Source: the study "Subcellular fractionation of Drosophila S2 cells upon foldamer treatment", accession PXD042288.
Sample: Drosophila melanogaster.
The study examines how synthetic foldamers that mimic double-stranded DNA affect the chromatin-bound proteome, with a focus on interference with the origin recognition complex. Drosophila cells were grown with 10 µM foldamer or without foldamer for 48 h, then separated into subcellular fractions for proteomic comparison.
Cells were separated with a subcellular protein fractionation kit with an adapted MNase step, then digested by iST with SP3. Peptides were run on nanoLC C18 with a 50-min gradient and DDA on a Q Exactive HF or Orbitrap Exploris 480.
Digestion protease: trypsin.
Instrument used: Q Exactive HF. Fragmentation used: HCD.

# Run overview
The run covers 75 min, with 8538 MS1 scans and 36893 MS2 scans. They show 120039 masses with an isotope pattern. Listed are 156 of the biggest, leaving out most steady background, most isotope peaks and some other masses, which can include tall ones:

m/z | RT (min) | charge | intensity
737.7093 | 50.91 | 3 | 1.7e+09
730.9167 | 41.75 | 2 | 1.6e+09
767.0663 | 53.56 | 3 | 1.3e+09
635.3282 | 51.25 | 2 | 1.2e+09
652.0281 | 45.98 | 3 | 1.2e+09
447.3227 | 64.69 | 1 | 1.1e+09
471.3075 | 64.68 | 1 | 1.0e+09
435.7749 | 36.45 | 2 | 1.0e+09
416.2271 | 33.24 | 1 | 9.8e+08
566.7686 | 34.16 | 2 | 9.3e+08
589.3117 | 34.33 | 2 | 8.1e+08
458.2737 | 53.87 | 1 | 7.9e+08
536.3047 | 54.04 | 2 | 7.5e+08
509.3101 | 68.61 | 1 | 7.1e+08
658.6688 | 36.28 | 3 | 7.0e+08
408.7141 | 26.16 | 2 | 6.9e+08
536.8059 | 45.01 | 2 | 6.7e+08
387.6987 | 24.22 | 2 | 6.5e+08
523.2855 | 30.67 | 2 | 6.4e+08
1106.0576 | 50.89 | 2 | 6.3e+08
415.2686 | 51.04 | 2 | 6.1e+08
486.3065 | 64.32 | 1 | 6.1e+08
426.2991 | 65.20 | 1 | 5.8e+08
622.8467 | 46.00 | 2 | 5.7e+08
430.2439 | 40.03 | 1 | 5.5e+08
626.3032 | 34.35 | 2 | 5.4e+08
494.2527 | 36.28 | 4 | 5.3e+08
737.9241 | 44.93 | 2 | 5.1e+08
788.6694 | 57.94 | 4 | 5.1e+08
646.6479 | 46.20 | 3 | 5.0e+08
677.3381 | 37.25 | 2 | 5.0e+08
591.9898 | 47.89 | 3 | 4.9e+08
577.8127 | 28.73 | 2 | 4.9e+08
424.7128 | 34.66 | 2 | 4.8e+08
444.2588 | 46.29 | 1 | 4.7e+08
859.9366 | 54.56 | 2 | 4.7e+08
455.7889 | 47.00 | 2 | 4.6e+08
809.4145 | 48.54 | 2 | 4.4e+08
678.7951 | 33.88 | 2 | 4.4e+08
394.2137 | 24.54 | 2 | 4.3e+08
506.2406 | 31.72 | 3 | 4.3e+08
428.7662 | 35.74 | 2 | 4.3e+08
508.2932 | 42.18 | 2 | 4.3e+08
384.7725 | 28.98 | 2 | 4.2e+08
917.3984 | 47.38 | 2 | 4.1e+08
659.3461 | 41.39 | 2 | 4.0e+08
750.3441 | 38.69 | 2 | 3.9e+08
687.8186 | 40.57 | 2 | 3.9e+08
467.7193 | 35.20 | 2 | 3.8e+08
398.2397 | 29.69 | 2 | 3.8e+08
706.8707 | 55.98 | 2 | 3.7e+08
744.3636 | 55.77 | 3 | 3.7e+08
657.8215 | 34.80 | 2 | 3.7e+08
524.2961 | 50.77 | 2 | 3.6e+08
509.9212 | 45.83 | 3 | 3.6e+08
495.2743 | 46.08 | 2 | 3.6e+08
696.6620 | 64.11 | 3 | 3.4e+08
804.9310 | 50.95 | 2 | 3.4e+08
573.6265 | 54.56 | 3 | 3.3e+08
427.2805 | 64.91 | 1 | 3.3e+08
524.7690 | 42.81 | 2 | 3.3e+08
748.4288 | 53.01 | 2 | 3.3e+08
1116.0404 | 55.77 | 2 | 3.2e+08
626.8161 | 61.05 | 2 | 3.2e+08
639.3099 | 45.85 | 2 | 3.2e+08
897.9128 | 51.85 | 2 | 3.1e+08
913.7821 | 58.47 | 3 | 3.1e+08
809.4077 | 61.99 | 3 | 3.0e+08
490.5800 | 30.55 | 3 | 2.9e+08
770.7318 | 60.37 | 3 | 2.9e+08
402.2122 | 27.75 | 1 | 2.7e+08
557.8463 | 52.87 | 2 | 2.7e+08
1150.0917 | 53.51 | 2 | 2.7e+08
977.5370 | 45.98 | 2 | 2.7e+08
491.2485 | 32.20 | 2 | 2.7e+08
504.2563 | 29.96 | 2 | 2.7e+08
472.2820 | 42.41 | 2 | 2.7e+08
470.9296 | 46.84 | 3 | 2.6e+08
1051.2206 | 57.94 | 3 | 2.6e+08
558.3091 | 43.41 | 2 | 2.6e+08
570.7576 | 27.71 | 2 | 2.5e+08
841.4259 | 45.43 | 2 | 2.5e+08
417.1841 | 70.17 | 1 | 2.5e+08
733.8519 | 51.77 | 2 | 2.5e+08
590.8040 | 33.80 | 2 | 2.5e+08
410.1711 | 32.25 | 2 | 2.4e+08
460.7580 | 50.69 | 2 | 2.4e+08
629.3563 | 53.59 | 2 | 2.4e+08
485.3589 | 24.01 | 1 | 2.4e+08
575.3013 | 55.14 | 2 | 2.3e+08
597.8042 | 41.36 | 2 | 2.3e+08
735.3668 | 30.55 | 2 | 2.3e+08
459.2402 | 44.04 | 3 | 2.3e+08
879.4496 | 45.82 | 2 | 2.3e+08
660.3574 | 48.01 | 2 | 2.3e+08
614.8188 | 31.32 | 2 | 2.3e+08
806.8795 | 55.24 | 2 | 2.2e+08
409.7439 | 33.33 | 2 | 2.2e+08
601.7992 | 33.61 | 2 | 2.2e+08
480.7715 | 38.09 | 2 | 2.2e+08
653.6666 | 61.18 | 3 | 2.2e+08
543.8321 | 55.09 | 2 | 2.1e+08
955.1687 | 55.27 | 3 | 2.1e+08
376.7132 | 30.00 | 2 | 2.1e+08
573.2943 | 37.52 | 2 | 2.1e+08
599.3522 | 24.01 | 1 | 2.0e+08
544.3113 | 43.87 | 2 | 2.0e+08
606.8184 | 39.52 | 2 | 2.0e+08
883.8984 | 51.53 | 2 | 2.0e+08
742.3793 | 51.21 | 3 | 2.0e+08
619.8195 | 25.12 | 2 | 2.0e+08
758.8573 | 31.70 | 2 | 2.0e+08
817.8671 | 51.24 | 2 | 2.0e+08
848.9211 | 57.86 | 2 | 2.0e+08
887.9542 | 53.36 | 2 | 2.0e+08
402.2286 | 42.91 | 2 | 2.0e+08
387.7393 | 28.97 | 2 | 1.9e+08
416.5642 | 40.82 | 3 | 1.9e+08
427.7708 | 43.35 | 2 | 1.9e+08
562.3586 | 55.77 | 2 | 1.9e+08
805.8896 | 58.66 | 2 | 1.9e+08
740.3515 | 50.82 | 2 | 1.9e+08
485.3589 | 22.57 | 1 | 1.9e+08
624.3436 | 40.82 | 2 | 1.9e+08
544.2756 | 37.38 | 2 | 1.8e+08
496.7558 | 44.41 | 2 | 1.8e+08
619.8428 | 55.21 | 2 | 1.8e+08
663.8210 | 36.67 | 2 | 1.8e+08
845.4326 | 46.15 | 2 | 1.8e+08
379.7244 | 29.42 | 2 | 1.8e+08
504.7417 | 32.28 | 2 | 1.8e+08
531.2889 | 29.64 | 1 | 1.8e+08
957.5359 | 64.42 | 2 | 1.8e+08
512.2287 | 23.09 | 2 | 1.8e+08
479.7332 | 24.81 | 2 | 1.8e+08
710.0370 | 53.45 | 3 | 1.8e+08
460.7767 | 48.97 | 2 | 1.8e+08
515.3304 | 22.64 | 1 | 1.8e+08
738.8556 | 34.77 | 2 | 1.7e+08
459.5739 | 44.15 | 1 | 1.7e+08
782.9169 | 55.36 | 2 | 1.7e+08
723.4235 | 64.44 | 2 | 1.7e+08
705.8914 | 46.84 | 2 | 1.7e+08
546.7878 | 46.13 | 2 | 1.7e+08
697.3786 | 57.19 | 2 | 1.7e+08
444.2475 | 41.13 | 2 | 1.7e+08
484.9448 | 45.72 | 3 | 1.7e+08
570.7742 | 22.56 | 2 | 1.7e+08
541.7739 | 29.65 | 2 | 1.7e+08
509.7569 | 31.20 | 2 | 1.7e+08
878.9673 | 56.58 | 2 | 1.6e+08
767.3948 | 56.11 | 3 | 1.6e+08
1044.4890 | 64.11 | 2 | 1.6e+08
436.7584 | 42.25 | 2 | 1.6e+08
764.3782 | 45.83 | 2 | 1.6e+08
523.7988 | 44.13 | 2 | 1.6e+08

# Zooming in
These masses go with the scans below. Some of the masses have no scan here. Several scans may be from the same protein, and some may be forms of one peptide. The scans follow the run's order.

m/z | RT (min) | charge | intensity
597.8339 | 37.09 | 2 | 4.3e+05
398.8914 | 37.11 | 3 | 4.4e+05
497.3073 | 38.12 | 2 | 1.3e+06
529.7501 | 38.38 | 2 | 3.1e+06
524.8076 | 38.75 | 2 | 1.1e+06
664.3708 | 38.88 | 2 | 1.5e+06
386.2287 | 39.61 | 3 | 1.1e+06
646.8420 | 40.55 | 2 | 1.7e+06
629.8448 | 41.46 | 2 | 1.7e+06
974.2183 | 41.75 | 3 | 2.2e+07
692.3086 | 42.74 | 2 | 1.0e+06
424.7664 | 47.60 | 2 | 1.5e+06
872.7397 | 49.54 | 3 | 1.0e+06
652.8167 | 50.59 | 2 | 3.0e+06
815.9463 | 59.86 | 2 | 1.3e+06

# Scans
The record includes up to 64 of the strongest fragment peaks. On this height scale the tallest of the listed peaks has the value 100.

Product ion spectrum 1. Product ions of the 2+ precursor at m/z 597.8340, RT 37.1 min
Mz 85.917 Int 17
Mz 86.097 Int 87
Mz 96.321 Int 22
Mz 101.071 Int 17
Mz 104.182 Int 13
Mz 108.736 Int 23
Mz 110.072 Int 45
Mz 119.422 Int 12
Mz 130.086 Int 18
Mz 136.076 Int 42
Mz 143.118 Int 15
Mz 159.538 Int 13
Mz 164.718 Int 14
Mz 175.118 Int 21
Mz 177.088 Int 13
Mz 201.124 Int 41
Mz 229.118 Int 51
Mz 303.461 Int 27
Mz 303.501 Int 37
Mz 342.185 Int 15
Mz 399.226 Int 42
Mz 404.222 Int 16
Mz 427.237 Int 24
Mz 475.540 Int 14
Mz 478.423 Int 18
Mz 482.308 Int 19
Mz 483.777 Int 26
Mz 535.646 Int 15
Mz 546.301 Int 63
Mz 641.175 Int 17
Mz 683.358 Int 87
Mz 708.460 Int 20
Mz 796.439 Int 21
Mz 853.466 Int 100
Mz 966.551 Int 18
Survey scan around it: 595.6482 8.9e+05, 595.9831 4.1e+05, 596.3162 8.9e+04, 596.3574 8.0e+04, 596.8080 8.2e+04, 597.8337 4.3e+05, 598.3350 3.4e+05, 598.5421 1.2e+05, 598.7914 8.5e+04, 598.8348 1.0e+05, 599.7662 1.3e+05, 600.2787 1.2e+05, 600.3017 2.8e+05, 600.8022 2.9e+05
ID: DLIGIHAATQR
Confidence in the match: 99%
Next best: none in contention
Protein: Translation initiation factor eIF2B subunit gamma (eIF2B-gamma-RA, Q95SC4)
Ion assignments:
Mz 85.917 Int 17 [none]
Mz 86.097 Int 87 [L/I immonium]
Mz 96.321 Int 22 [none]
Mz 101.071 Int 17 [Q immonium]
Mz 104.182 Int 13 [none]
Mz 108.736 Int 23 [none]
Mz 110.072 Int 45 [H immonium]
Mz 119.422 Int 12 [none]
Mz 130.086 Int 18 [none]
Mz 136.076 Int 42 [none]
Mz 143.118 Int 15 [none]
Mz 159.538 Int 13 [none]
Mz 164.718 Int 14 [none]
Mz 175.118 Int 21 [y1]
Mz 177.088 Int 13 [none]
Mz 201.124 Int 41 [a2]
Mz 229.118 Int 51 [b2]
Mz 303.461 Int 27 [none]
Mz 303.501 Int 37 [none]
Mz 342.185 Int 15 [y6(2+)]
Mz 399.226 Int 42 [b4]
Mz 404.222 Int 16 [y3]
Mz 427.237 Int 24 [y8(2+)]
Mz 475.540 Int 14 [none]
Mz 478.423 Int 18 [none]
Mz 482.308 Int 19 [none]
Mz 483.777 Int 26 [y9(2+)]
Mz 535.646 Int 15 [none]
Mz 546.301 Int 63 [y5]
Mz 641.175 Int 17 [none]
Mz 683.358 Int 87 [y6]
Mz 708.460 Int 20 [none]
Mz 796.439 Int 21 [y7]
Mz 853.466 Int 100 [y8]
Mz 966.551 Int 18 [y9]

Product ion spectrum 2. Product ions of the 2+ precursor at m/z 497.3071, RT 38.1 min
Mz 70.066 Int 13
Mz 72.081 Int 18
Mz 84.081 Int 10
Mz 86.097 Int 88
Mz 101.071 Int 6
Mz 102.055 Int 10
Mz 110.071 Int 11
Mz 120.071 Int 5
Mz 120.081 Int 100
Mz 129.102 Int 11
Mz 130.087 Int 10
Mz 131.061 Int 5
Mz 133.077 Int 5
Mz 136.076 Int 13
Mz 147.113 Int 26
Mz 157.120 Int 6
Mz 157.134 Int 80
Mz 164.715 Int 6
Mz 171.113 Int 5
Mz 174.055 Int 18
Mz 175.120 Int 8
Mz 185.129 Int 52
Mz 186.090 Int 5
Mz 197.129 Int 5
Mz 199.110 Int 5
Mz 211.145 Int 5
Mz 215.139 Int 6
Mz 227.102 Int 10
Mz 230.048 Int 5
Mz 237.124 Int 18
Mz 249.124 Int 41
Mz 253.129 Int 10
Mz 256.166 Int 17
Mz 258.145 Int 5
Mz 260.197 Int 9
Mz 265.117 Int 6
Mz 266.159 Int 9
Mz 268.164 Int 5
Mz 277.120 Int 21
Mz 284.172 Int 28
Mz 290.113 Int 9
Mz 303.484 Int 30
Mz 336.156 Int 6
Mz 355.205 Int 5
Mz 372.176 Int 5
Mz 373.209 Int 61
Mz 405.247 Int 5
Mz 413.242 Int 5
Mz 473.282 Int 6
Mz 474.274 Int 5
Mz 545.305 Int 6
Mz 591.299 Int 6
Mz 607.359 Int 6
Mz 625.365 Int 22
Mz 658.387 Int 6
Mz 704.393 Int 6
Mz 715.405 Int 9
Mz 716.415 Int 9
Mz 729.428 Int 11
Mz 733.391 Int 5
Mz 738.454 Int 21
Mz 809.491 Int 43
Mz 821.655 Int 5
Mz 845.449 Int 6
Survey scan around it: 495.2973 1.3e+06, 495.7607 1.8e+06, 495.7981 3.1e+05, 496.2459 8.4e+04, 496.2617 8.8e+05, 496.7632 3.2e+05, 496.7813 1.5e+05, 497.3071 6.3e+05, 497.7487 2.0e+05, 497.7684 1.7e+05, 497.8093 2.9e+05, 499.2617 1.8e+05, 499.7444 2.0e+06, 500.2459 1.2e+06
ID: ALALEVIHK
Confidence in the match: 99%
Next best: none in contention
Protein: Protein MON2 homolog (mon2, Q9VLT1)
Ion assignments:
Mz 70.066 Int 13 [none]
Mz 72.081 Int 18 [V immonium]
Mz 84.081 Int 10 [K-17 immonium]
Mz 86.097 Int 88 [L/I immonium]
Mz 101.071 Int 6 [none]
Mz 102.055 Int 10 [E immonium]
Mz 110.071 Int 11 [H immonium]
Mz 120.071 Int 5 [none]
Mz 120.081 Int 100 [none]
Mz 129.102 Int 11 [y1-18]
Mz 130.087 Int 10 [y1-17]
Mz 131.061 Int 5 [none]
Mz 133.077 Int 5 [none]
Mz 136.076 Int 13 [none]
Mz 147.113 Int 26 [y1]
Mz 157.120 Int 6 [none]
Mz 157.134 Int 80 [a2]
Mz 164.715 Int 6 [none]
Mz 171.113 Int 5 [none]
Mz 174.055 Int 18 [none]
Mz 175.120 Int 8 [none]
Mz 185.129 Int 52 [b2]
Mz 186.090 Int 5 [none]
Mz 197.129 Int 5 [none]
Mz 199.110 Int 5 [none]
Mz 211.145 Int 5 [none]
Mz 215.139 Int 6 [none]
Mz 227.102 Int 10 [none]
Mz 230.048 Int 5 [none]
Mz 237.124 Int 18 [none]
Mz 249.124 Int 41 [none]
Mz 253.129 Int 10 [none]
Mz 256.166 Int 17 [b3]
Mz 258.145 Int 5 [none]
Mz 260.197 Int 9 [none]
Mz 265.117 Int 6 [none]
Mz 266.159 Int 9 [y2-18]
Mz 268.164 Int 5 [none]
Mz 277.120 Int 21 [none]
Mz 284.172 Int 28 [y2]
Mz 290.113 Int 9 [none]
Mz 303.484 Int 30 [none]
Mz 336.156 Int 6 [none]
Mz 355.205 Int 5 [none]
Mz 372.176 Int 5 [none]
Mz 373.209 Int 61 [none]
Mz 405.247 Int 5 [y7(2+)]
Mz 413.242 Int 5 [int ALEV]
Mz 473.282 Int 6 [none]
Mz 474.274 Int 5 [none]
Mz 545.305 Int 6 [none]
Mz 591.299 Int 6 [none]
Mz 607.359 Int 6 [y5-18]
Mz 625.365 Int 22 [y5]
Mz 658.387 Int 6 [none]
Mz 704.393 Int 6 [none]
Mz 715.405 Int 9 [none]
Mz 716.415 Int 9 [none]
Mz 729.428 Int 11 [none]
Mz 733.391 Int 5 [none]
Mz 738.454 Int 21 [y6]
Mz 809.491 Int 43 [y7]
Mz 821.655 Int 5 [none]
Mz 845.449 Int 6 [none]

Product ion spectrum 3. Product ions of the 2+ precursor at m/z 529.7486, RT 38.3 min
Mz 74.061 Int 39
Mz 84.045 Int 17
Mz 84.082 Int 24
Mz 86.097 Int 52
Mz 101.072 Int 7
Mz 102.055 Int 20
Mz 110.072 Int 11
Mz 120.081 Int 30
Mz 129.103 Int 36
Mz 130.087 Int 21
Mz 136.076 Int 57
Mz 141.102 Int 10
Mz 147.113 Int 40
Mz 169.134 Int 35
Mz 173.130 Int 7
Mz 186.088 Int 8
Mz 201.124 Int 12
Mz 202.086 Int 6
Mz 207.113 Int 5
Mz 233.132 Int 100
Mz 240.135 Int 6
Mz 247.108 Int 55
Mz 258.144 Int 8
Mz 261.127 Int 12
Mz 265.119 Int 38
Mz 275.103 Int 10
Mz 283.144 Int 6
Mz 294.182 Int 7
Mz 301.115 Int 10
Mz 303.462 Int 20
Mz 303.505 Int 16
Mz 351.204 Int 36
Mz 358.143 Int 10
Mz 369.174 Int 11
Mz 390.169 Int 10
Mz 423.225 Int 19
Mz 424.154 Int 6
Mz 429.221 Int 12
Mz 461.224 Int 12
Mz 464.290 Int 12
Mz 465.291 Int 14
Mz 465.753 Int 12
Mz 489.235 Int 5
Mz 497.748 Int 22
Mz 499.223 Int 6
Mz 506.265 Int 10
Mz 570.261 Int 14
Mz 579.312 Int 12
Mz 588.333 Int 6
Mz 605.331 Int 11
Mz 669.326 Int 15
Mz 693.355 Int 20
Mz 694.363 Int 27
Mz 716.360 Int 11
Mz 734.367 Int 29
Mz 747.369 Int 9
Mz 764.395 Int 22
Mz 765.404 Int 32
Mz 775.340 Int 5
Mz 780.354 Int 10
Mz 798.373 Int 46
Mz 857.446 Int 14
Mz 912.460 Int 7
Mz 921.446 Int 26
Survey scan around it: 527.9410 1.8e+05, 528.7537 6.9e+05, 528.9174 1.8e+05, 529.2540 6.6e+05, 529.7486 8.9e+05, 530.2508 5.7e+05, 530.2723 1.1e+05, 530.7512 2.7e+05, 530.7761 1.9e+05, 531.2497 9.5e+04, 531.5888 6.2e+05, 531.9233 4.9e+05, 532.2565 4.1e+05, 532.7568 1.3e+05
ID: M[+15.9949]IEVM[+15.9949]FEK
Confidence in the match: 99%
Next best: none in contention
Protein: Actin-related protein 2 (Arp2, P45888)
Ion assignments:
Mz 74.061 Int 39 [none]
Mz 84.045 Int 17 [E-18 immonium]
Mz 84.082 Int 24 [K-17 immonium]
Mz 86.097 Int 52 [L/I immonium]
Mz 101.072 Int 7 [none]
Mz 102.055 Int 20 [E immonium]
Mz 110.072 Int 11 [none]
Mz 120.081 Int 30 [F immonium]
Mz 129.103 Int 36 [y1-18]
Mz 130.087 Int 21 [y1-17]
Mz 136.076 Int 57 [none]
Mz 141.102 Int 10 [none]
Mz 147.113 Int 40 [y1]
Mz 169.134 Int 35 [none]
Mz 173.130 Int 7 [none]
Mz 186.088 Int 8 [none]
Mz 201.124 Int 12 [none]
Mz 202.086 Int 6 [none]
Mz 207.113 Int 5 [none]
Mz 233.132 Int 100 [a2]
Mz 240.135 Int 6 [none]
Mz 247.108 Int 55 [none]
Mz 258.144 Int 8 [y2-18]
Mz 261.127 Int 12 [b2]
Mz 265.119 Int 38 [none]
Mz 275.103 Int 10 [none]
Mz 283.144 Int 6 [none]
Mz 294.182 Int 7 [none]
Mz 301.115 Int 10 [none]
Mz 303.462 Int 20 [none]
Mz 303.505 Int 16 [none]
Mz 351.204 Int 36 [none]
Mz 358.143 Int 10 [none]
Mz 369.174 Int 11 [none]
Mz 390.169 Int 10 [b3]
Mz 423.225 Int 19 [y3]
Mz 424.154 Int 6 [int M[+15.9949]FE]
Mz 429.221 Int 12 [none]
Mz 461.224 Int 12 [none]
Mz 464.290 Int 12 [none]
Mz 465.291 Int 14 [none]
Mz 465.753 Int 12 [none]
Mz 489.235 Int 5 [b4]
Mz 497.748 Int 22 [precursor-64(2+)]
Mz 499.223 Int 6 [none]
Mz 506.265 Int 10 [y4-64]
Mz 570.261 Int 14 [y4]
Mz 579.312 Int 12 [none]
Mz 588.333 Int 6 [none]
Mz 605.331 Int 11 [y5-64]
Mz 669.326 Int 15 [y5]
Mz 693.355 Int 20 [none]
Mz 694.363 Int 27 [none]
Mz 716.360 Int 11 [none]
Mz 734.367 Int 29 [y6-64]
Mz 747.369 Int 9 [none]
Mz 764.395 Int 22 [none]
Mz 765.404 Int 32 [none]
Mz 775.340 Int 5 [none]
Mz 780.354 Int 10 [y6-18]
Mz 798.373 Int 46 [y6]
Mz 857.446 Int 14 [none]
Mz 912.460 Int 7 [none]
Mz 921.446 Int 26 [none]

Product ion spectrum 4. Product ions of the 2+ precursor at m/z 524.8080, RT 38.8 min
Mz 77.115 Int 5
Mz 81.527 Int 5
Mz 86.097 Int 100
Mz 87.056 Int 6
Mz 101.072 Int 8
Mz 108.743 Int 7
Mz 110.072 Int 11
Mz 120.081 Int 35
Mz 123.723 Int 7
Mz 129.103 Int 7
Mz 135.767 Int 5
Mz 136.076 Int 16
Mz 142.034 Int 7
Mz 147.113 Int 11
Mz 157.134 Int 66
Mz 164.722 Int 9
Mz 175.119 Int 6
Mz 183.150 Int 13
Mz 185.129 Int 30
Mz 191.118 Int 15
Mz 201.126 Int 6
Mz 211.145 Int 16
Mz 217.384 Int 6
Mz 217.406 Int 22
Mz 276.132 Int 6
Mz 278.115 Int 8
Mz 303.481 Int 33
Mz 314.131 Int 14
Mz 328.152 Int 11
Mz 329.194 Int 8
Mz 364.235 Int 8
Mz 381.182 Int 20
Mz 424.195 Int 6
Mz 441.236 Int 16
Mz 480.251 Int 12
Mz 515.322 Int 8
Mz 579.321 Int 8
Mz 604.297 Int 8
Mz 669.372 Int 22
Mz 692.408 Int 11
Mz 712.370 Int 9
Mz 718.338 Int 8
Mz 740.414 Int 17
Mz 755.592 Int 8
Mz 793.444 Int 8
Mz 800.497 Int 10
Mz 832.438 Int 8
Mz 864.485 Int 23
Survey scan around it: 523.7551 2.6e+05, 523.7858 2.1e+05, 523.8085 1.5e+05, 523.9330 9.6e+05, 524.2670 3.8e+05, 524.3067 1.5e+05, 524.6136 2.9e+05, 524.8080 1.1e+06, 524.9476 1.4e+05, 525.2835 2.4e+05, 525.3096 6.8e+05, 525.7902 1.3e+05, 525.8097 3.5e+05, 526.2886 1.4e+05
ID: AIATLVVSM[+15.9949]K
Confidence in the match: 99%
Next best: none in contention
Protein: Protein MON2 homolog (mon2, Q9VLT1)
Ion assignments:
Mz 77.115 Int 5 [none]
Mz 81.527 Int 5 [none]
Mz 86.097 Int 100 [L/I immonium]
Mz 87.056 Int 6 [none]
Mz 101.072 Int 8 [none]
Mz 108.743 Int 7 [none]
Mz 110.072 Int 11 [none]
Mz 120.081 Int 35 [none]
Mz 123.723 Int 7 [none]
Mz 129.103 Int 7 [y1-18]
Mz 135.767 Int 5 [none]
Mz 136.076 Int 16 [none]
Mz 142.034 Int 7 [none]
Mz 147.113 Int 11 [y1]
Mz 157.134 Int 66 [a2]
Mz 164.722 Int 9 [none]
Mz 175.119 Int 6 [none]
Mz 183.150 Int 13 [none]
Mz 185.129 Int 30 [b2]
Mz 191.118 Int 15 [none]
Mz 201.126 Int 6 [none]
Mz 211.145 Int 16 [none]
Mz 217.384 Int 6 [none]
Mz 217.406 Int 22 [none]
Mz 276.132 Int 6 [none]
Mz 278.115 Int 8 [none]
Mz 303.481 Int 33 [none]
Mz 314.131 Int 14 [none]
Mz 328.152 Int 11 [none]
Mz 329.194 Int 8 [none]
Mz 364.235 Int 8 [none]
Mz 381.182 Int 20 [y3]
Mz 424.195 Int 6 [none]
Mz 441.236 Int 16 [none]
Mz 480.251 Int 12 [y4]
Mz 515.322 Int 8 [y5-64]
Mz 579.321 Int 8 [y5]
Mz 604.297 Int 8 [none]
Mz 669.372 Int 22 [none]
Mz 692.408 Int 11 [y6]
Mz 712.370 Int 9 [none]
Mz 718.338 Int 8 [none]
Mz 740.414 Int 17 [none]
Mz 755.592 Int 8 [none]
Mz 793.444 Int 8 [y7]
Mz 800.497 Int 10 [none]
Mz 832.438 Int 8 [none]
Mz 864.485 Int 23 [y8]

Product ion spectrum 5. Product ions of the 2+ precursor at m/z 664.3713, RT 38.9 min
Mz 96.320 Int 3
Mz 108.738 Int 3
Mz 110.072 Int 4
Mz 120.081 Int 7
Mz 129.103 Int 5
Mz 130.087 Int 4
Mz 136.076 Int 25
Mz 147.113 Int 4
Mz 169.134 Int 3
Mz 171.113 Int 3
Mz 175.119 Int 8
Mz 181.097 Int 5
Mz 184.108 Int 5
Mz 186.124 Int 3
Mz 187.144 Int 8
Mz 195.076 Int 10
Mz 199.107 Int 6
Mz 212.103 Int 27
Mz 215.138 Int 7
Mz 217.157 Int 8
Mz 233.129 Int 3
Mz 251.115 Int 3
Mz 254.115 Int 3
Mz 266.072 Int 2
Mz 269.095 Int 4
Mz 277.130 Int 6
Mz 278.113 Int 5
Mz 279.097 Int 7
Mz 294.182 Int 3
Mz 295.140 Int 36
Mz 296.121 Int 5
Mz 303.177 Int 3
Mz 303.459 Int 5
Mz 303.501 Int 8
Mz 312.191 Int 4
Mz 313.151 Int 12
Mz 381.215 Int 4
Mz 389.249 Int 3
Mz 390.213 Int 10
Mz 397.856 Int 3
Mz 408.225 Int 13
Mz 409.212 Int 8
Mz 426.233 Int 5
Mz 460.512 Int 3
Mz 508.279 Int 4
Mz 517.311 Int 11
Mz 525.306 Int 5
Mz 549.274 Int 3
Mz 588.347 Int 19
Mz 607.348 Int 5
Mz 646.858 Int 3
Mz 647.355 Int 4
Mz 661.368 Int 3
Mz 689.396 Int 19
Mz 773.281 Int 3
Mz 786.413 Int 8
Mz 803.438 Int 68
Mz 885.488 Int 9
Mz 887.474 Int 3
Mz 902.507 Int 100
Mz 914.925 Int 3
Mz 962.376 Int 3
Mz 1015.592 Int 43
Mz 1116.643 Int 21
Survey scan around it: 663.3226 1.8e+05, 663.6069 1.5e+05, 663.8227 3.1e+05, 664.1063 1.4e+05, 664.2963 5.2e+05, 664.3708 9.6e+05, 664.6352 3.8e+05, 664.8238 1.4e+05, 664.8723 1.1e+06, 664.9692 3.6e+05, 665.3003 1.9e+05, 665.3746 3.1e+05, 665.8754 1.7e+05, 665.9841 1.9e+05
ID: NPTIVNTAGATIR
Confidence in the match: 99%
Next best: none in contention
Protein: Protein MON2 homolog (mon2, Q9VLT1)
Ion assignments:
Mz 96.320 Int 3 [none]
Mz 108.738 Int 3 [none]
Mz 110.072 Int 4 [none]
Mz 120.081 Int 7 [none]
Mz 129.103 Int 5 [none]
Mz 130.087 Int 4 [none]
Mz 136.076 Int 25 [none]
Mz 147.113 Int 4 [none]
Mz 169.134 Int 3 [none]
Mz 171.113 Int 3 [int PT-28]
Mz 175.119 Int 8 [y1]
Mz 181.097 Int 5 [int PT-18]
Mz 184.108 Int 5 [a2]
Mz 186.124 Int 3 [none]
Mz 187.144 Int 8 [int TI-28]
Mz 195.076 Int 10 [b2-17]
Mz 199.107 Int 6 [int PT]
Mz 212.103 Int 27 [b2]
Mz 215.138 Int 7 [int TI]
Mz 217.157 Int 8 [none]
Mz 233.129 Int 3 [none]
Mz 251.115 Int 3 [none]
Mz 254.115 Int 3 [none]
Mz 266.072 Int 2 [none]
Mz 269.095 Int 4 [none]
Mz 277.130 Int 6 [none]
Mz 278.113 Int 5 [none]
Mz 279.097 Int 7 [none]
Mz 294.182 Int 3 [int PTI-18]
Mz 295.140 Int 36 [b3-18]
Mz 296.121 Int 5 [b3-17]
Mz 303.177 Int 3 [none]
Mz 303.459 Int 5 [none]
Mz 303.501 Int 8 [none]
Mz 312.191 Int 4 [int PTI]
Mz 313.151 Int 12 [b3]
Mz 381.215 Int 4 [none]
Mz 389.249 Int 3 [y3]
Mz 390.213 Int 10 [none]
Mz 397.856 Int 3 [none]
Mz 408.225 Int 13 [b4-18]
Mz 409.212 Int 8 [b4-17]
Mz 426.233 Int 5 [b4]
Mz 460.512 Int 3 [none]
Mz 508.279 Int 4 [b5-17]
Mz 517.311 Int 11 [y5]
Mz 525.306 Int 5 [b5]
Mz 549.274 Int 3 [none]
Mz 588.347 Int 19 [y6]
Mz 607.348 Int 5 [y12(2+)]
Mz 646.858 Int 3 [none]
Mz 647.355 Int 4 [none]
Mz 661.368 Int 3 [none]
Mz 689.396 Int 19 [y7]
Mz 773.281 Int 3 [none]
Mz 786.413 Int 8 [y8-17]
Mz 803.438 Int 68 [y8]
Mz 885.488 Int 9 [y9-17]
Mz 887.474 Int 3 [none]
Mz 902.507 Int 100 [y9]
Mz 914.925 Int 3 [none]
Mz 962.376 Int 3 [none]
Mz 1015.592 Int 43 [y10]
Mz 1116.643 Int 21 [y11]

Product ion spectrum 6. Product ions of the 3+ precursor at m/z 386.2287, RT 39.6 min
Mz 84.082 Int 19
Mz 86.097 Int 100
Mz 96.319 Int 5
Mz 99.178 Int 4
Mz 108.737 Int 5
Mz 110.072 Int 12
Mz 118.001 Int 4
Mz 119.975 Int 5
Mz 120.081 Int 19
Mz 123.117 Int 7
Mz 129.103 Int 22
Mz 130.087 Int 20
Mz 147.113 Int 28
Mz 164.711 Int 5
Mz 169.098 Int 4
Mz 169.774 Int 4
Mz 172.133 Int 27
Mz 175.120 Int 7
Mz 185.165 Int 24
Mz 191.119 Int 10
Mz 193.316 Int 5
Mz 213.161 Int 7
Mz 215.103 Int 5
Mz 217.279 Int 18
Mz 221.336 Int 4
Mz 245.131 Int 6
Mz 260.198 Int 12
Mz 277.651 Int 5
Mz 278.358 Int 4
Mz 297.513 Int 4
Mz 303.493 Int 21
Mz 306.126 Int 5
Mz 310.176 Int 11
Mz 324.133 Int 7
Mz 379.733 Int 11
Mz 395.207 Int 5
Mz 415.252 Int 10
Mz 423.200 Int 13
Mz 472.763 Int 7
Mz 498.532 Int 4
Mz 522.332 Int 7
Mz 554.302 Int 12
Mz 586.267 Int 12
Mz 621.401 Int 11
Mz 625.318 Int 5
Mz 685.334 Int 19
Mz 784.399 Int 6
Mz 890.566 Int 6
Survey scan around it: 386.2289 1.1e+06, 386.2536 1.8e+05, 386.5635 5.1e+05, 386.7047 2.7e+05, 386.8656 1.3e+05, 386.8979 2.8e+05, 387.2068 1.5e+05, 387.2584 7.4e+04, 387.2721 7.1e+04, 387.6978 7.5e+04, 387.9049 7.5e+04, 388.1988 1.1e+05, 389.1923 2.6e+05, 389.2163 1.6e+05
ID: LVDAHVYVLK
Confidence in the match: 99%
Next best: none in contention
Protein: Translation initiation factor eIF2B subunit gamma (eIF2B-gamma-RA, Q95SC4)
Ion assignments:
Mz 84.082 Int 19 [K-17 immonium]
Mz 86.097 Int 100 [L/I immonium]
Mz 96.319 Int 5 [none]
Mz 99.178 Int 4 [none]
Mz 108.737 Int 5 [none]
Mz 110.072 Int 12 [H immonium]
Mz 118.001 Int 4 [none]
Mz 119.975 Int 5 [none]
Mz 120.081 Int 19 [none]
Mz 123.117 Int 7 [none]
Mz 129.103 Int 22 [y1-18]
Mz 130.087 Int 20 [y1-17]
Mz 147.113 Int 28 [y1]
Mz 164.711 Int 5 [none]
Mz 169.098 Int 4 [none]
Mz 169.774 Int 4 [none]
Mz 172.133 Int 27 [none]
Mz 175.120 Int 7 [none]
Mz 185.165 Int 24 [a2]
Mz 191.119 Int 10 [none]
Mz 193.316 Int 5 [none]
Mz 213.161 Int 7 [b2]
Mz 215.103 Int 5 [int VD]
Mz 217.279 Int 18 [none]
Mz 221.336 Int 4 [none]
Mz 245.131 Int 6 [none]
Mz 260.198 Int 12 [y2]
Mz 277.651 Int 5 [none]
Mz 278.358 Int 4 [none]
Mz 297.513 Int 4 [none]
Mz 303.493 Int 21 [none]
Mz 306.126 Int 5 [none]
Mz 310.176 Int 11 [b3-18]
Mz 324.133 Int 7 [int DAH]
Mz 379.733 Int 11 [y6(2+)]
Mz 395.207 Int 5 [none]
Mz 415.252 Int 10 [y7(2+)]
Mz 423.200 Int 13 [int VDAH]
Mz 472.763 Int 7 [y8(2+)]
Mz 498.532 Int 4 [none]
Mz 522.332 Int 7 [y4]
Mz 554.302 Int 12 [none]
Mz 586.267 Int 12 [none]
Mz 621.401 Int 11 [y5]
Mz 625.318 Int 5 [none]
Mz 685.334 Int 19 [none]
Mz 784.399 Int 6 [none]
Mz 890.566 Int 6 [none]

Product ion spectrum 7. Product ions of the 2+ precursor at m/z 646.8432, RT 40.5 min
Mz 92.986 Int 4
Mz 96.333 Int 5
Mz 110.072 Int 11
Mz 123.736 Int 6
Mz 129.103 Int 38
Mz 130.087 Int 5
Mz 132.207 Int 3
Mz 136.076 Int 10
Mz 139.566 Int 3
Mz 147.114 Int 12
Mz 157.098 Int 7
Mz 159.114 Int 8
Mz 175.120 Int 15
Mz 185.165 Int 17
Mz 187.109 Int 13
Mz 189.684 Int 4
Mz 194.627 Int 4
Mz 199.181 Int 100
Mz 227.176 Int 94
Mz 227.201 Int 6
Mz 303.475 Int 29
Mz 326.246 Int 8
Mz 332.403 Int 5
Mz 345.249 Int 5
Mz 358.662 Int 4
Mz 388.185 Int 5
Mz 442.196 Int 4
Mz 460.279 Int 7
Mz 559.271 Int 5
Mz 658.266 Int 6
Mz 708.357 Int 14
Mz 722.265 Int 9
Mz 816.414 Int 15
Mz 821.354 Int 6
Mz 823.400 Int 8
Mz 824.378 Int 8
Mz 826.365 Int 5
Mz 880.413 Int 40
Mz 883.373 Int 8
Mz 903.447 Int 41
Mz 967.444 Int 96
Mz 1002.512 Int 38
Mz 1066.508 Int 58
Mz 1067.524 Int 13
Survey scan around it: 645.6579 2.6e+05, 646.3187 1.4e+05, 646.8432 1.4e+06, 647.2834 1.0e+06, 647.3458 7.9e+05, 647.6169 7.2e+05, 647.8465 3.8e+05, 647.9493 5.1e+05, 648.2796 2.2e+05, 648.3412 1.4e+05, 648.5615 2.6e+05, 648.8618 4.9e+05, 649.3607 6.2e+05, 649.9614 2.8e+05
ID: LLVSGDTM[+15.9949]DVVK
Confidence in the match: 99%
Next best: none in contention
Protein: AP-2 complex subunit alpha (AP-2alpha, P91926)
Ion assignments:
Mz 92.986 Int 4 [none]
Mz 96.333 Int 5 [none]
Mz 110.072 Int 11 [none]
Mz 123.736 Int 6 [none]
Mz 129.103 Int 38 [y1-18]
Mz 130.087 Int 5 [y1-17]
Mz 132.207 Int 3 [none]
Mz 136.076 Int 10 [none]
Mz 139.566 Int 3 [none]
Mz 147.114 Int 12 [y1]
Mz 157.098 Int 7 [none]
Mz 159.114 Int 8 [int VS-28]
Mz 175.120 Int 15 [none]
Mz 185.165 Int 17 [none]
Mz 187.109 Int 13 [int VS]
Mz 189.684 Int 4 [none]
Mz 194.627 Int 4 [none]
Mz 199.181 Int 100 [a2]
Mz 227.176 Int 94 [b2]
Mz 227.201 Int 6 [none]
Mz 303.475 Int 29 [none]
Mz 326.246 Int 8 [b3]
Mz 332.403 Int 5 [none]
Mz 345.249 Int 5 [y3]
Mz 358.662 Int 4 [none]
Mz 388.185 Int 5 [none]
Mz 442.196 Int 4 [none]
Mz 460.279 Int 7 [y4]
Mz 559.271 Int 5 [none]
Mz 658.266 Int 6 [none]
Mz 708.357 Int 14 [y6]
Mz 722.265 Int 9 [none]
Mz 816.414 Int 15 [y8-64]
Mz 821.354 Int 6 [none]
Mz 823.400 Int 8 [y7]
Mz 824.378 Int 8 [none]
Mz 826.365 Int 5 [none]
Mz 880.413 Int 40 [y8]
Mz 883.373 Int 8 [none]
Mz 903.447 Int 41 [y9-64]
Mz 967.444 Int 96 [y9]
Mz 1002.512 Int 38 [y10-64]
Mz 1066.508 Int 58 [y10]
Mz 1067.524 Int 13 [none]

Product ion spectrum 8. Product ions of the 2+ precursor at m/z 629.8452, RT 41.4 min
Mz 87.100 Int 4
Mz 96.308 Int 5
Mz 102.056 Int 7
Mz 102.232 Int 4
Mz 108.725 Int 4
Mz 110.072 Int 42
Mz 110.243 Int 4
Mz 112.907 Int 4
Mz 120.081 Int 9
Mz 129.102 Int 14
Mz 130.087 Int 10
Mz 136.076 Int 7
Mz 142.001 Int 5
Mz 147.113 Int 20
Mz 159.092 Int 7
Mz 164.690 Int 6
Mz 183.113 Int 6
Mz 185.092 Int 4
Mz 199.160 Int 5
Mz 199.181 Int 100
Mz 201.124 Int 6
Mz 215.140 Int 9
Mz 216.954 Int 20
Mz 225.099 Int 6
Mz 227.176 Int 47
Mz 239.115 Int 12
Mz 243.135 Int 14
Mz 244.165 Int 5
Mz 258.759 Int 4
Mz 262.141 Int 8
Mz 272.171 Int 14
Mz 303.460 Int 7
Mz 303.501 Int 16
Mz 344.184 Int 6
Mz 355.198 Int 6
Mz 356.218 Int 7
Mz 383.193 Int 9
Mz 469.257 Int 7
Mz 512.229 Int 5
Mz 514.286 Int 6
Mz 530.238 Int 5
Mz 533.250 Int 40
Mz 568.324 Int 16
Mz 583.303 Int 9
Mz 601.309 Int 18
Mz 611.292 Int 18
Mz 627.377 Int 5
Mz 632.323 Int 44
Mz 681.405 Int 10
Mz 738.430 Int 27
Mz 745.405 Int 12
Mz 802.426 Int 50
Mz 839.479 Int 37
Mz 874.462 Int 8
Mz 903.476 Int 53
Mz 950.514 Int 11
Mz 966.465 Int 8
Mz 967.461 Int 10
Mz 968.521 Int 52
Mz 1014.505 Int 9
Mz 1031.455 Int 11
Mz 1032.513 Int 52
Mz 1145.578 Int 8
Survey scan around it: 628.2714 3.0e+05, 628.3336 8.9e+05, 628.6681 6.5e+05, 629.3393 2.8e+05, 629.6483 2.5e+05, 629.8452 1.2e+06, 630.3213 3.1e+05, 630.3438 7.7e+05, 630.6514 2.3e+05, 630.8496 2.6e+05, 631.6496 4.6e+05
ID: LLETGLVNM[+15.9949]PR
Confidence in the match: 99%
Next best: none in contention
Protein: Protein MON2 homolog (mon2, Q9VLT1)
Ion assignments:
Mz 87.100 Int 4 [none]
Mz 96.308 Int 5 [none]
Mz 102.056 Int 7 [E immonium]
Mz 102.232 Int 4 [none]
Mz 108.725 Int 4 [none]
Mz 110.072 Int 42 [none]
Mz 110.243 Int 4 [none]
Mz 112.907 Int 4 [none]
Mz 120.081 Int 9 [none]
Mz 129.102 Int 14 [none]
Mz 130.087 Int 10 [none]
Mz 136.076 Int 7 [none]
Mz 142.001 Int 5 [none]
Mz 147.113 Int 20 [none]
Mz 159.092 Int 7 [none]
Mz 164.690 Int 6 [none]
Mz 183.113 Int 6 [none]
Mz 185.092 Int 4 [none]
Mz 199.160 Int 5 [none]
Mz 199.181 Int 100 [a2]
Mz 201.124 Int 6 [none]
Mz 215.140 Int 9 [int LE-28]
Mz 216.954 Int 20 [none]
Mz 225.099 Int 6 [none]
Mz 227.176 Int 47 [b2]
Mz 239.115 Int 12 [none]
Mz 243.135 Int 14 [int LE]
Mz 244.165 Int 5 [none]
Mz 258.759 Int 4 [none]
Mz 262.141 Int 8 [none]
Mz 272.171 Int 14 [y2]
Mz 303.460 Int 7 [none]
Mz 303.501 Int 16 [none]
Mz 344.184 Int 6 [int LET]
Mz 355.198 Int 6 [none]
Mz 356.218 Int 7 [b3]
Mz 383.193 Int 9 [none]
Mz 469.257 Int 7 [none]
Mz 512.229 Int 5 [none]
Mz 514.286 Int 6 [b5]
Mz 530.238 Int 5 [none]
Mz 533.250 Int 40 [y4]
Mz 568.324 Int 16 [y5-64]
Mz 583.303 Int 9 [none]
Mz 601.309 Int 18 [none]
Mz 611.292 Int 18 [none]
Mz 627.377 Int 5 [b6]
Mz 632.323 Int 44 [y5]
Mz 681.405 Int 10 [y6-64]
Mz 738.430 Int 27 [y7-64]
Mz 745.405 Int 12 [y6]
Mz 802.426 Int 50 [y7]
Mz 839.479 Int 37 [y8-64]
Mz 874.462 Int 8 [none]
Mz 903.476 Int 53 [y8]
Mz 950.514 Int 11 [none]
Mz 966.465 Int 8 [none]
Mz 967.461 Int 10 [none]
Mz 968.521 Int 52 [y9-64]
Mz 1014.505 Int 9 [y9-18]
Mz 1031.455 Int 11 [none]
Mz 1032.513 Int 52 [y9]
Mz 1145.578 Int 8 [y10]

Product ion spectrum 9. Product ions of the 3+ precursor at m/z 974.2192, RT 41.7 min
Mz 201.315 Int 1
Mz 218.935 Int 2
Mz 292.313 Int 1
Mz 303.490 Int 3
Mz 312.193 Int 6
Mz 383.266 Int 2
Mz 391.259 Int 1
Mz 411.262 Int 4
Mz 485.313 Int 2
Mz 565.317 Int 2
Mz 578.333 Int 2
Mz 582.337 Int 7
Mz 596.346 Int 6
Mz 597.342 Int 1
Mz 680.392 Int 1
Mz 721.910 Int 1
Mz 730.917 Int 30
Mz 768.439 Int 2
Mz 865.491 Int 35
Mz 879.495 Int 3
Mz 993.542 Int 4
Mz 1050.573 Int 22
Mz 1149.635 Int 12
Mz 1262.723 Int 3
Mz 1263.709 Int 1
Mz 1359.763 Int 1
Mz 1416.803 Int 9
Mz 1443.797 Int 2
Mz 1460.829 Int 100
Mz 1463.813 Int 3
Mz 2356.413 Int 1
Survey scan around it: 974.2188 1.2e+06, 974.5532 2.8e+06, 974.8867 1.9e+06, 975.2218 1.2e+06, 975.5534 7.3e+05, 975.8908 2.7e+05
ID: no confident match

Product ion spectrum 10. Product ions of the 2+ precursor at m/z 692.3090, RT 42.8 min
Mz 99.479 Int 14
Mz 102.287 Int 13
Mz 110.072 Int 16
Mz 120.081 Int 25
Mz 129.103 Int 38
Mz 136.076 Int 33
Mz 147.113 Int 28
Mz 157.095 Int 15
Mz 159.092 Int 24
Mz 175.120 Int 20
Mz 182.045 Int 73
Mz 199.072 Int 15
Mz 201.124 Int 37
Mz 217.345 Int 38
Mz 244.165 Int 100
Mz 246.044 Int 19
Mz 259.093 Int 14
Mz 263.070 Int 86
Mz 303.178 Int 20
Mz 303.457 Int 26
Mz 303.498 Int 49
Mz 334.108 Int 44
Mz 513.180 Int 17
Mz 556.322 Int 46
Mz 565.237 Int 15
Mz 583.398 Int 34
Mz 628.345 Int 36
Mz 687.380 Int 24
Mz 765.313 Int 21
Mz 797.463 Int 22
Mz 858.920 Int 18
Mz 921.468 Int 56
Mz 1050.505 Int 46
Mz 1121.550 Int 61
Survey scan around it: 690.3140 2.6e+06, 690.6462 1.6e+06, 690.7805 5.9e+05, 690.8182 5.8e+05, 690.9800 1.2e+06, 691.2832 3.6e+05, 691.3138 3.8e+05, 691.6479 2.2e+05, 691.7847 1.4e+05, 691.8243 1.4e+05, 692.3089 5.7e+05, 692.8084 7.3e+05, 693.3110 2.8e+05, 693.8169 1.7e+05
ID: DM[+15.9949]AESFSNEIPK
Confidence in the match: 99%
Next best: none in contention
Protein: AP-2 complex subunit alpha (AP-2alpha, P91926)
Ion assignments:
Mz 99.479 Int 14 [none]
Mz 102.287 Int 13 [none]
Mz 110.072 Int 16 [none]
Mz 120.081 Int 25 [F immonium]
Mz 129.103 Int 38 [y1-18]
Mz 136.076 Int 33 [none]
Mz 147.113 Int 28 [y1]
Mz 157.095 Int 15 [none]
Mz 159.092 Int 24 [none]
Mz 175.120 Int 20 [none]
Mz 182.045 Int 73 [none]
Mz 199.072 Int 15 [b2-64]
Mz 201.124 Int 37 [none]
Mz 217.345 Int 38 [none]
Mz 244.165 Int 100 [y2]
Mz 246.044 Int 19 [none]
Mz 259.093 Int 14 [none]
Mz 263.070 Int 86 [b2]
Mz 303.178 Int 20 [none]
Mz 303.457 Int 26 [none]
Mz 303.498 Int 49 [none]
Mz 334.108 Int 44 [b3]
Mz 513.180 Int 17 [none]
Mz 556.322 Int 46 [none]
Mz 565.237 Int 15 [none]
Mz 583.398 Int 34 [none]
Mz 628.345 Int 36 [none]
Mz 687.380 Int 24 [none]
Mz 765.313 Int 21 [none]
Mz 797.463 Int 22 [none]
Mz 858.920 Int 18 [none]
Mz 921.468 Int 56 [y8]
Mz 1050.505 Int 46 [y9]
Mz 1121.550 Int 61 [y10]

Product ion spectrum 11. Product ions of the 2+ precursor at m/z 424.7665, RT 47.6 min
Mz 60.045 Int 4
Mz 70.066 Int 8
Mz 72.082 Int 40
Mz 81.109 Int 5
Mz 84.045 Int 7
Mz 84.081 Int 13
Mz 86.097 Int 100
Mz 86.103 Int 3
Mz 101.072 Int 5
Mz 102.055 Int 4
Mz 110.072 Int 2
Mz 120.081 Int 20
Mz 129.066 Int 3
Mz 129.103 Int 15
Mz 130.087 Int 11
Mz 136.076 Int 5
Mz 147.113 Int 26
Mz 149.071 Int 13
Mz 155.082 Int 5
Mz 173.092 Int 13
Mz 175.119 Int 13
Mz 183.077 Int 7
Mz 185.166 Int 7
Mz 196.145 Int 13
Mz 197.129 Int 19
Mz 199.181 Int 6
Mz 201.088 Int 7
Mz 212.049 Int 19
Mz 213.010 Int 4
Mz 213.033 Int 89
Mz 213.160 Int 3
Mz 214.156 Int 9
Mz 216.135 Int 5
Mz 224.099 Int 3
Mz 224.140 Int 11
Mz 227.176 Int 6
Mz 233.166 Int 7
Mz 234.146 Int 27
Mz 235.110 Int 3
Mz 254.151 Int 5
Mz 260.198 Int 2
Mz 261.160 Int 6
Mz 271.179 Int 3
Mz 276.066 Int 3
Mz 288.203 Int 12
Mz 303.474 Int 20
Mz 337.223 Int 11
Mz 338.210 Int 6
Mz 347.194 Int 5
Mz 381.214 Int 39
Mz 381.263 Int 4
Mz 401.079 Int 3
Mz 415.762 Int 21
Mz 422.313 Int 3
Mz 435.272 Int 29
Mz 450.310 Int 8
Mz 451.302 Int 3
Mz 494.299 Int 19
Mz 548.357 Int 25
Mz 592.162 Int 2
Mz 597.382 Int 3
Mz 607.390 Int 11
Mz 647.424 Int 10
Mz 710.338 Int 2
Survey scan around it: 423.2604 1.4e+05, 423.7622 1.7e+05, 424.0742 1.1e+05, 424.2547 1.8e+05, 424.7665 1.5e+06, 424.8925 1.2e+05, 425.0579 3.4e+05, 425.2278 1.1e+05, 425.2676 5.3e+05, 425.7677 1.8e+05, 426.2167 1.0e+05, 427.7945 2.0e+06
ID: QLLIFSK
Confidence in the match: 99%
Next best: none in contention
Protein: Protein MON2 homolog (mon2, Q9VLT1)
Ion assignments:
Mz 60.045 Int 4 [S immonium]
Mz 70.066 Int 8 [none]
Mz 72.082 Int 40 [none]
Mz 81.109 Int 5 [none]
Mz 84.045 Int 7 [Q-17 immonium]
Mz 84.081 Int 13 [K-17 immonium]
Mz 86.097 Int 100 [L/I immonium]
Mz 86.103 Int 3 [none]
Mz 101.072 Int 5 [a1]
Mz 102.055 Int 4 [none]
Mz 110.072 Int 2 [none]
Mz 120.081 Int 20 [F immonium]
Mz 129.066 Int 3 [none]
Mz 129.103 Int 15 [y1-18]
Mz 130.087 Int 11 [y1-17]
Mz 136.076 Int 5 [none]
Mz 147.113 Int 26 [y1]
Mz 149.071 Int 13 [none]
Mz 155.082 Int 5 [none]
Mz 173.092 Int 13 [none]
Mz 175.119 Int 13 [none]
Mz 183.077 Int 7 [none]
Mz 185.166 Int 7 [none]
Mz 196.145 Int 13 [none]
Mz 197.129 Int 19 [none]
Mz 199.181 Int 6 [int LL-28]
Mz 201.088 Int 7 [none]
Mz 212.049 Int 19 [none]
Mz 213.010 Int 4 [none]
Mz 213.033 Int 89 [none]
Mz 213.160 Int 3 [none]
Mz 214.156 Int 9 [a2]
Mz 216.135 Int 5 [y2-18]
Mz 224.099 Int 3 [none]
Mz 224.140 Int 11 [b2-18]
Mz 227.176 Int 6 [int LL]
Mz 233.166 Int 7 [int IF-28]
Mz 234.146 Int 27 [y2]
Mz 235.110 Int 3 [int FS]
Mz 254.151 Int 5 [none]
Mz 260.198 Int 2 [none]
Mz 261.160 Int 6 [int IF]
Mz 271.179 Int 3 [none]
Mz 276.066 Int 3 [none]
Mz 288.203 Int 12 [none]
Mz 303.474 Int 20 [none]
Mz 337.223 Int 11 [b3-18]
Mz 338.210 Int 6 [b3-17]
Mz 347.194 Int 5 [none]
Mz 381.214 Int 39 [y3]
Mz 381.263 Int 4 [none]
Mz 401.079 Int 3 [none]
Mz 415.762 Int 21 [precursor-18(2+)]
Mz 422.313 Int 3 [none]
Mz 435.272 Int 29 [none]
Mz 450.310 Int 8 [b4-18]
Mz 451.302 Int 3 [none]
Mz 494.299 Int 19 [y4]
Mz 548.357 Int 25 [none]
Mz 592.162 Int 2 [none]
Mz 597.382 Int 3 [b5-18]
Mz 607.390 Int 11 [none]
Mz 647.424 Int 10 [none]
Mz 710.338 Int 2 [none]

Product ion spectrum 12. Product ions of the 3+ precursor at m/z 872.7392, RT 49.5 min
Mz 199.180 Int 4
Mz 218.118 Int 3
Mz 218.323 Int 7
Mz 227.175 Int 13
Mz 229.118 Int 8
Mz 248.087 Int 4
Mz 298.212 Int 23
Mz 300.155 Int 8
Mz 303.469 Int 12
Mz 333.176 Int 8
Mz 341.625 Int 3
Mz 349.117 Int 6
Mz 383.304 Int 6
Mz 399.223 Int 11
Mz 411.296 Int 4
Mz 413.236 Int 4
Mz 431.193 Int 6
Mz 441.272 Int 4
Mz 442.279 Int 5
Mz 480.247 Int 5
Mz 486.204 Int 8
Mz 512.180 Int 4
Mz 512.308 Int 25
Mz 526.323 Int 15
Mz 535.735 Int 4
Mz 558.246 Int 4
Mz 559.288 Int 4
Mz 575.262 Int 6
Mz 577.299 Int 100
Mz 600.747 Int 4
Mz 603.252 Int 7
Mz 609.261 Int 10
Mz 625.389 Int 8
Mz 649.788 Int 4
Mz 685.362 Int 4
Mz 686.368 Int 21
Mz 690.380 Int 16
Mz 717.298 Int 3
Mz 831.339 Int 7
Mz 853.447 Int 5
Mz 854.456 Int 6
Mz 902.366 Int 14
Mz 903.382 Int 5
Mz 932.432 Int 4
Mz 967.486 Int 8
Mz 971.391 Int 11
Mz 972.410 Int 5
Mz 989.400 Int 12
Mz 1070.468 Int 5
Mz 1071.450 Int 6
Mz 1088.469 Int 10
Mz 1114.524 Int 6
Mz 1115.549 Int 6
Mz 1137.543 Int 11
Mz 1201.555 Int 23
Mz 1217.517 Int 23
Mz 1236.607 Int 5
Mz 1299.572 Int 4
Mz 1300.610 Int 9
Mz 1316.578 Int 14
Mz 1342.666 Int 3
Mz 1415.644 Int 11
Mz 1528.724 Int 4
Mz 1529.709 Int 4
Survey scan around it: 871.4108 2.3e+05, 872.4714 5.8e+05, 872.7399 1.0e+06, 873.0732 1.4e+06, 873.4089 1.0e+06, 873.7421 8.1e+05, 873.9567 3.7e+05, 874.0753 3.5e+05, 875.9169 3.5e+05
ID: SSGHYANNASVEVVSM[+15.9949]NYIPFGEK
Confidence in the match: 99%
Next best: none in contention
Protein: Protein MON2 homolog (mon2, Q9VLT1)
Ion assignments:
Mz 199.180 Int 4 [none]
Mz 218.118 Int 3 [none]
Mz 218.323 Int 7 [none]
Mz 227.175 Int 13 [none]
Mz 229.118 Int 8 [int VE]
Mz 248.087 Int 4 [none]
Mz 298.212 Int 23 [none]
Mz 300.155 Int 8 [none]
Mz 303.469 Int 12 [none]
Mz 333.176 Int 8 [y3]
Mz 341.625 Int 3 [none]
Mz 349.117 Int 6 [int SM[+15.9949]N]
Mz 383.304 Int 6 [none]
Mz 399.223 Int 11 [none]
Mz 411.296 Int 4 [none]
Mz 413.236 Int 4 [none]
Mz 431.193 Int 6 [int PFGE]
Mz 441.272 Int 4 [none]
Mz 442.279 Int 5 [none]
Mz 480.247 Int 5 [y4]
Mz 486.204 Int 8 [b10-18(2+)]
Mz 512.180 Int 4 [int SM[+15.9949]NY]
Mz 512.308 Int 25 [none]
Mz 526.323 Int 15 [none]
Mz 535.735 Int 4 [b11-18(2+)]
Mz 558.246 Int 4 [none]
Mz 559.288 Int 4 [y5-18]
Mz 575.262 Int 6 [none]
Mz 577.299 Int 100 [y5]
Mz 600.747 Int 4 [b12-17(2+)]
Mz 603.252 Int 7 [b6]
Mz 609.261 Int 10 [b12(2+)]
Mz 625.389 Int 8 [none]
Mz 649.788 Int 4 [b13-18(2+)]
Mz 685.362 Int 4 [none]
Mz 686.368 Int 21 [none]
Mz 690.380 Int 16 [y6]
Mz 717.298 Int 3 [b7]
Mz 831.339 Int 7 [b8]
Mz 853.447 Int 5 [y7]
Mz 854.456 Int 6 [none]
Mz 902.366 Int 14 [b9]
Mz 903.382 Int 5 [none]
Mz 932.432 Int 4 [none]
Mz 967.486 Int 8 [y8]
Mz 971.391 Int 11 [b10-18]
Mz 972.410 Int 5 [none]
Mz 989.400 Int 12 [b10]
Mz 1070.468 Int 5 [b11-18]
Mz 1071.450 Int 6 [b11-17]
Mz 1088.469 Int 10 [b11]
Mz 1114.524 Int 6 [y9]
Mz 1115.549 Int 6 [y20-18(2+)]
Mz 1137.543 Int 11 [none]
Mz 1201.555 Int 23 [y10]
Mz 1217.517 Int 23 [b12]
Mz 1236.607 Int 5 [none]
Mz 1299.572 Int 4 [b13-17]
Mz 1300.610 Int 9 [y11]
Mz 1316.578 Int 14 [b13]
Mz 1342.666 Int 3 [none]
Mz 1415.644 Int 11 [b14]
Mz 1528.724 Int 4 [y13]
Mz 1529.709 Int 4 [none]

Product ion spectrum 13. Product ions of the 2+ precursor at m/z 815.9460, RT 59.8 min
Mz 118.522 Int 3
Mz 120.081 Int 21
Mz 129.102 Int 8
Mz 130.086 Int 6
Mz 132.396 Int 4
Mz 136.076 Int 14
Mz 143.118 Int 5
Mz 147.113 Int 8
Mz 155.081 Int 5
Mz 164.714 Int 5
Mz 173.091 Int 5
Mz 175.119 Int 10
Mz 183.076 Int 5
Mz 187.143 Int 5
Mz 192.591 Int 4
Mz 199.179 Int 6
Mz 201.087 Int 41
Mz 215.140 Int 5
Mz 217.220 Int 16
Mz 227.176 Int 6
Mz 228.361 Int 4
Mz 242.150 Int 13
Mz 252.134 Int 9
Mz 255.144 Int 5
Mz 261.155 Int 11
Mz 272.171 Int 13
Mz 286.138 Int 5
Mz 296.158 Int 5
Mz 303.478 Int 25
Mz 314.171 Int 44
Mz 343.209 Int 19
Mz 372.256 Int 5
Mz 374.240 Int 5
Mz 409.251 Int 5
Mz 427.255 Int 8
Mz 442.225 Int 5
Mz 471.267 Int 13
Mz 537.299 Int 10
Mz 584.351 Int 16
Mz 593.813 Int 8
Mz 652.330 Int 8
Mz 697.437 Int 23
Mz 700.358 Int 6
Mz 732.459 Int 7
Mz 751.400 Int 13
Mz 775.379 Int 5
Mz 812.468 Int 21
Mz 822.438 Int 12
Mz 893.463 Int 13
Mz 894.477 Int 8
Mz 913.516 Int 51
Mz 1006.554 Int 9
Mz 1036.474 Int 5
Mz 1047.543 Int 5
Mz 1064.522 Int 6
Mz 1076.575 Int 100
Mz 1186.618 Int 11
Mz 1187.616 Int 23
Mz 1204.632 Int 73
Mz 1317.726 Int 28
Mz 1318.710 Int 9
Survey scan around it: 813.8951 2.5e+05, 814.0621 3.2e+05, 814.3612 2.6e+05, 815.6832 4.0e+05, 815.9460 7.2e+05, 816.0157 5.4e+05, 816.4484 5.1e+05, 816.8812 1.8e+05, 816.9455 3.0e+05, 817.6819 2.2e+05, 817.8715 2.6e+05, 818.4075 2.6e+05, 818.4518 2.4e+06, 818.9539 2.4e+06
ID: EALLQYTDLLQAPR
Confidence in the match: 99%
Next best: none in contention
Protein: Protein MON2 homolog (mon2, Q9VLT1)
Ion assignments:
Mz 118.522 Int 3 [none]
Mz 120.081 Int 21 [none]
Mz 129.102 Int 8 [none]
Mz 130.086 Int 6 [none]
Mz 132.396 Int 4 [none]
Mz 136.076 Int 14 [Y immonium]
Mz 143.118 Int 5 [none]
Mz 147.113 Int 8 [none]
Mz 155.081 Int 5 [none]
Mz 164.714 Int 5 [none]
Mz 173.091 Int 5 [a2]
Mz 175.119 Int 10 [y1]
Mz 183.076 Int 5 [b2-18]
Mz 187.143 Int 5 [none]
Mz 192.591 Int 4 [none]
Mz 199.179 Int 6 [int LL-28]
Mz 201.087 Int 41 [b2]
Mz 215.140 Int 5 [none]
Mz 217.220 Int 16 [none]
Mz 227.176 Int 6 [int LL]
Mz 228.361 Int 4 [none]
Mz 242.150 Int 13 [int LQ]
Mz 252.134 Int 9 [none]
Mz 255.144 Int 5 [y2-17]
Mz 261.155 Int 11 [none]
Mz 272.171 Int 13 [y2]
Mz 286.138 Int 5 [none]
Mz 296.158 Int 5 [b3-18]
Mz 303.478 Int 25 [none]
Mz 314.171 Int 44 [b3]
Mz 343.209 Int 19 [y3]
Mz 372.256 Int 5 [none]
Mz 374.240 Int 5 [none]
Mz 409.251 Int 5 [none]
Mz 427.255 Int 8 [b4]
Mz 442.225 Int 5 [none]
Mz 471.267 Int 13 [y4]
Mz 537.299 Int 10 [b5-18]
Mz 584.351 Int 16 [y5]
Mz 593.813 Int 8 [y10-18(2+)]
Mz 652.330 Int 8 [none]
Mz 697.437 Int 23 [y6]
Mz 700.358 Int 6 [none]
Mz 732.459 Int 7 [none]
Mz 751.400 Int 13 [none]
Mz 775.379 Int 5 [none]
Mz 812.468 Int 21 [y7]
Mz 822.438 Int 12 [none]
Mz 893.463 Int 13 [none]
Mz 894.477 Int 8 [none]
Mz 913.516 Int 51 [y8]
Mz 1006.554 Int 9 [none]
Mz 1036.474 Int 5 [none]
Mz 1047.543 Int 5 [b9]
Mz 1064.522 Int 6 [none]
Mz 1076.575 Int 100 [y9]
Mz 1186.618 Int 11 [y10-18]
Mz 1187.616 Int 23 [y10-17]
Mz 1204.632 Int 73 [y10]
Mz 1317.726 Int 28 [y11]
Mz 1318.710 Int 9 [none]

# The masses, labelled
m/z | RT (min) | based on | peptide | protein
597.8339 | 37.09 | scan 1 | DLIGIHAATQR | eIF2B-gamma-RA
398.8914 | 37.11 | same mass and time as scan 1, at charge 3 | DLIGIHAATQR | eIF2B-gamma-RA
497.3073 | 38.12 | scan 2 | ALALEVIHK | mon2
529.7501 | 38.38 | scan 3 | M[+15.9949]IEVM[+15.9949]FEK | Arp2
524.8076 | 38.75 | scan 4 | AIATLVVSM[+15.9949]K | mon2
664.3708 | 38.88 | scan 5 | NPTIVNTAGATIR | mon2
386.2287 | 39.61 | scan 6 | LVDAHVYVLK | eIF2B-gamma-RA
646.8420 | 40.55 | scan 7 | LLVSGDTM[+15.9949]DVVK | AP-2alpha
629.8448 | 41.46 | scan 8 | LLETGLVNM[+15.9949]PR | mon2
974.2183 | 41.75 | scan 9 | unknown | -
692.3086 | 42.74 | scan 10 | DM[+15.9949]AESFSNEIPK | AP-2alpha
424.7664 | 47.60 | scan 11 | QLLIFSK | mon2
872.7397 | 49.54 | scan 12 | SSGHYANNASVEVVSM[+15.9949]NYIPFGEK | mon2
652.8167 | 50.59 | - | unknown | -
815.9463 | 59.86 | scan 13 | EALLQYTDLLQAPR | mon2

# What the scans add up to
- Scans 1 and 6: 2 peptides of Translation initiation factor eIF2B subunit gamma (eIF2B-gamma-RA, Q95SC4). These scans cover residues 192-202 and 235-244 of its 488 residues.
- Scans 2, 4, 5, 8, 11, 12 and 13: 7 peptides of Protein MON2 homolog (mon2, Q9VLT1). These scans cover residues 159-171, 356-364, 776-786, 1304-1310, 1329-1352, 1605-1614 and 1653-1666 of its 1684 residues.
- Scans 7 and 10: 2 peptides of AP-2 complex subunit alpha (AP-2alpha, P91926). These scans cover residues 141-164 of its 940 residues.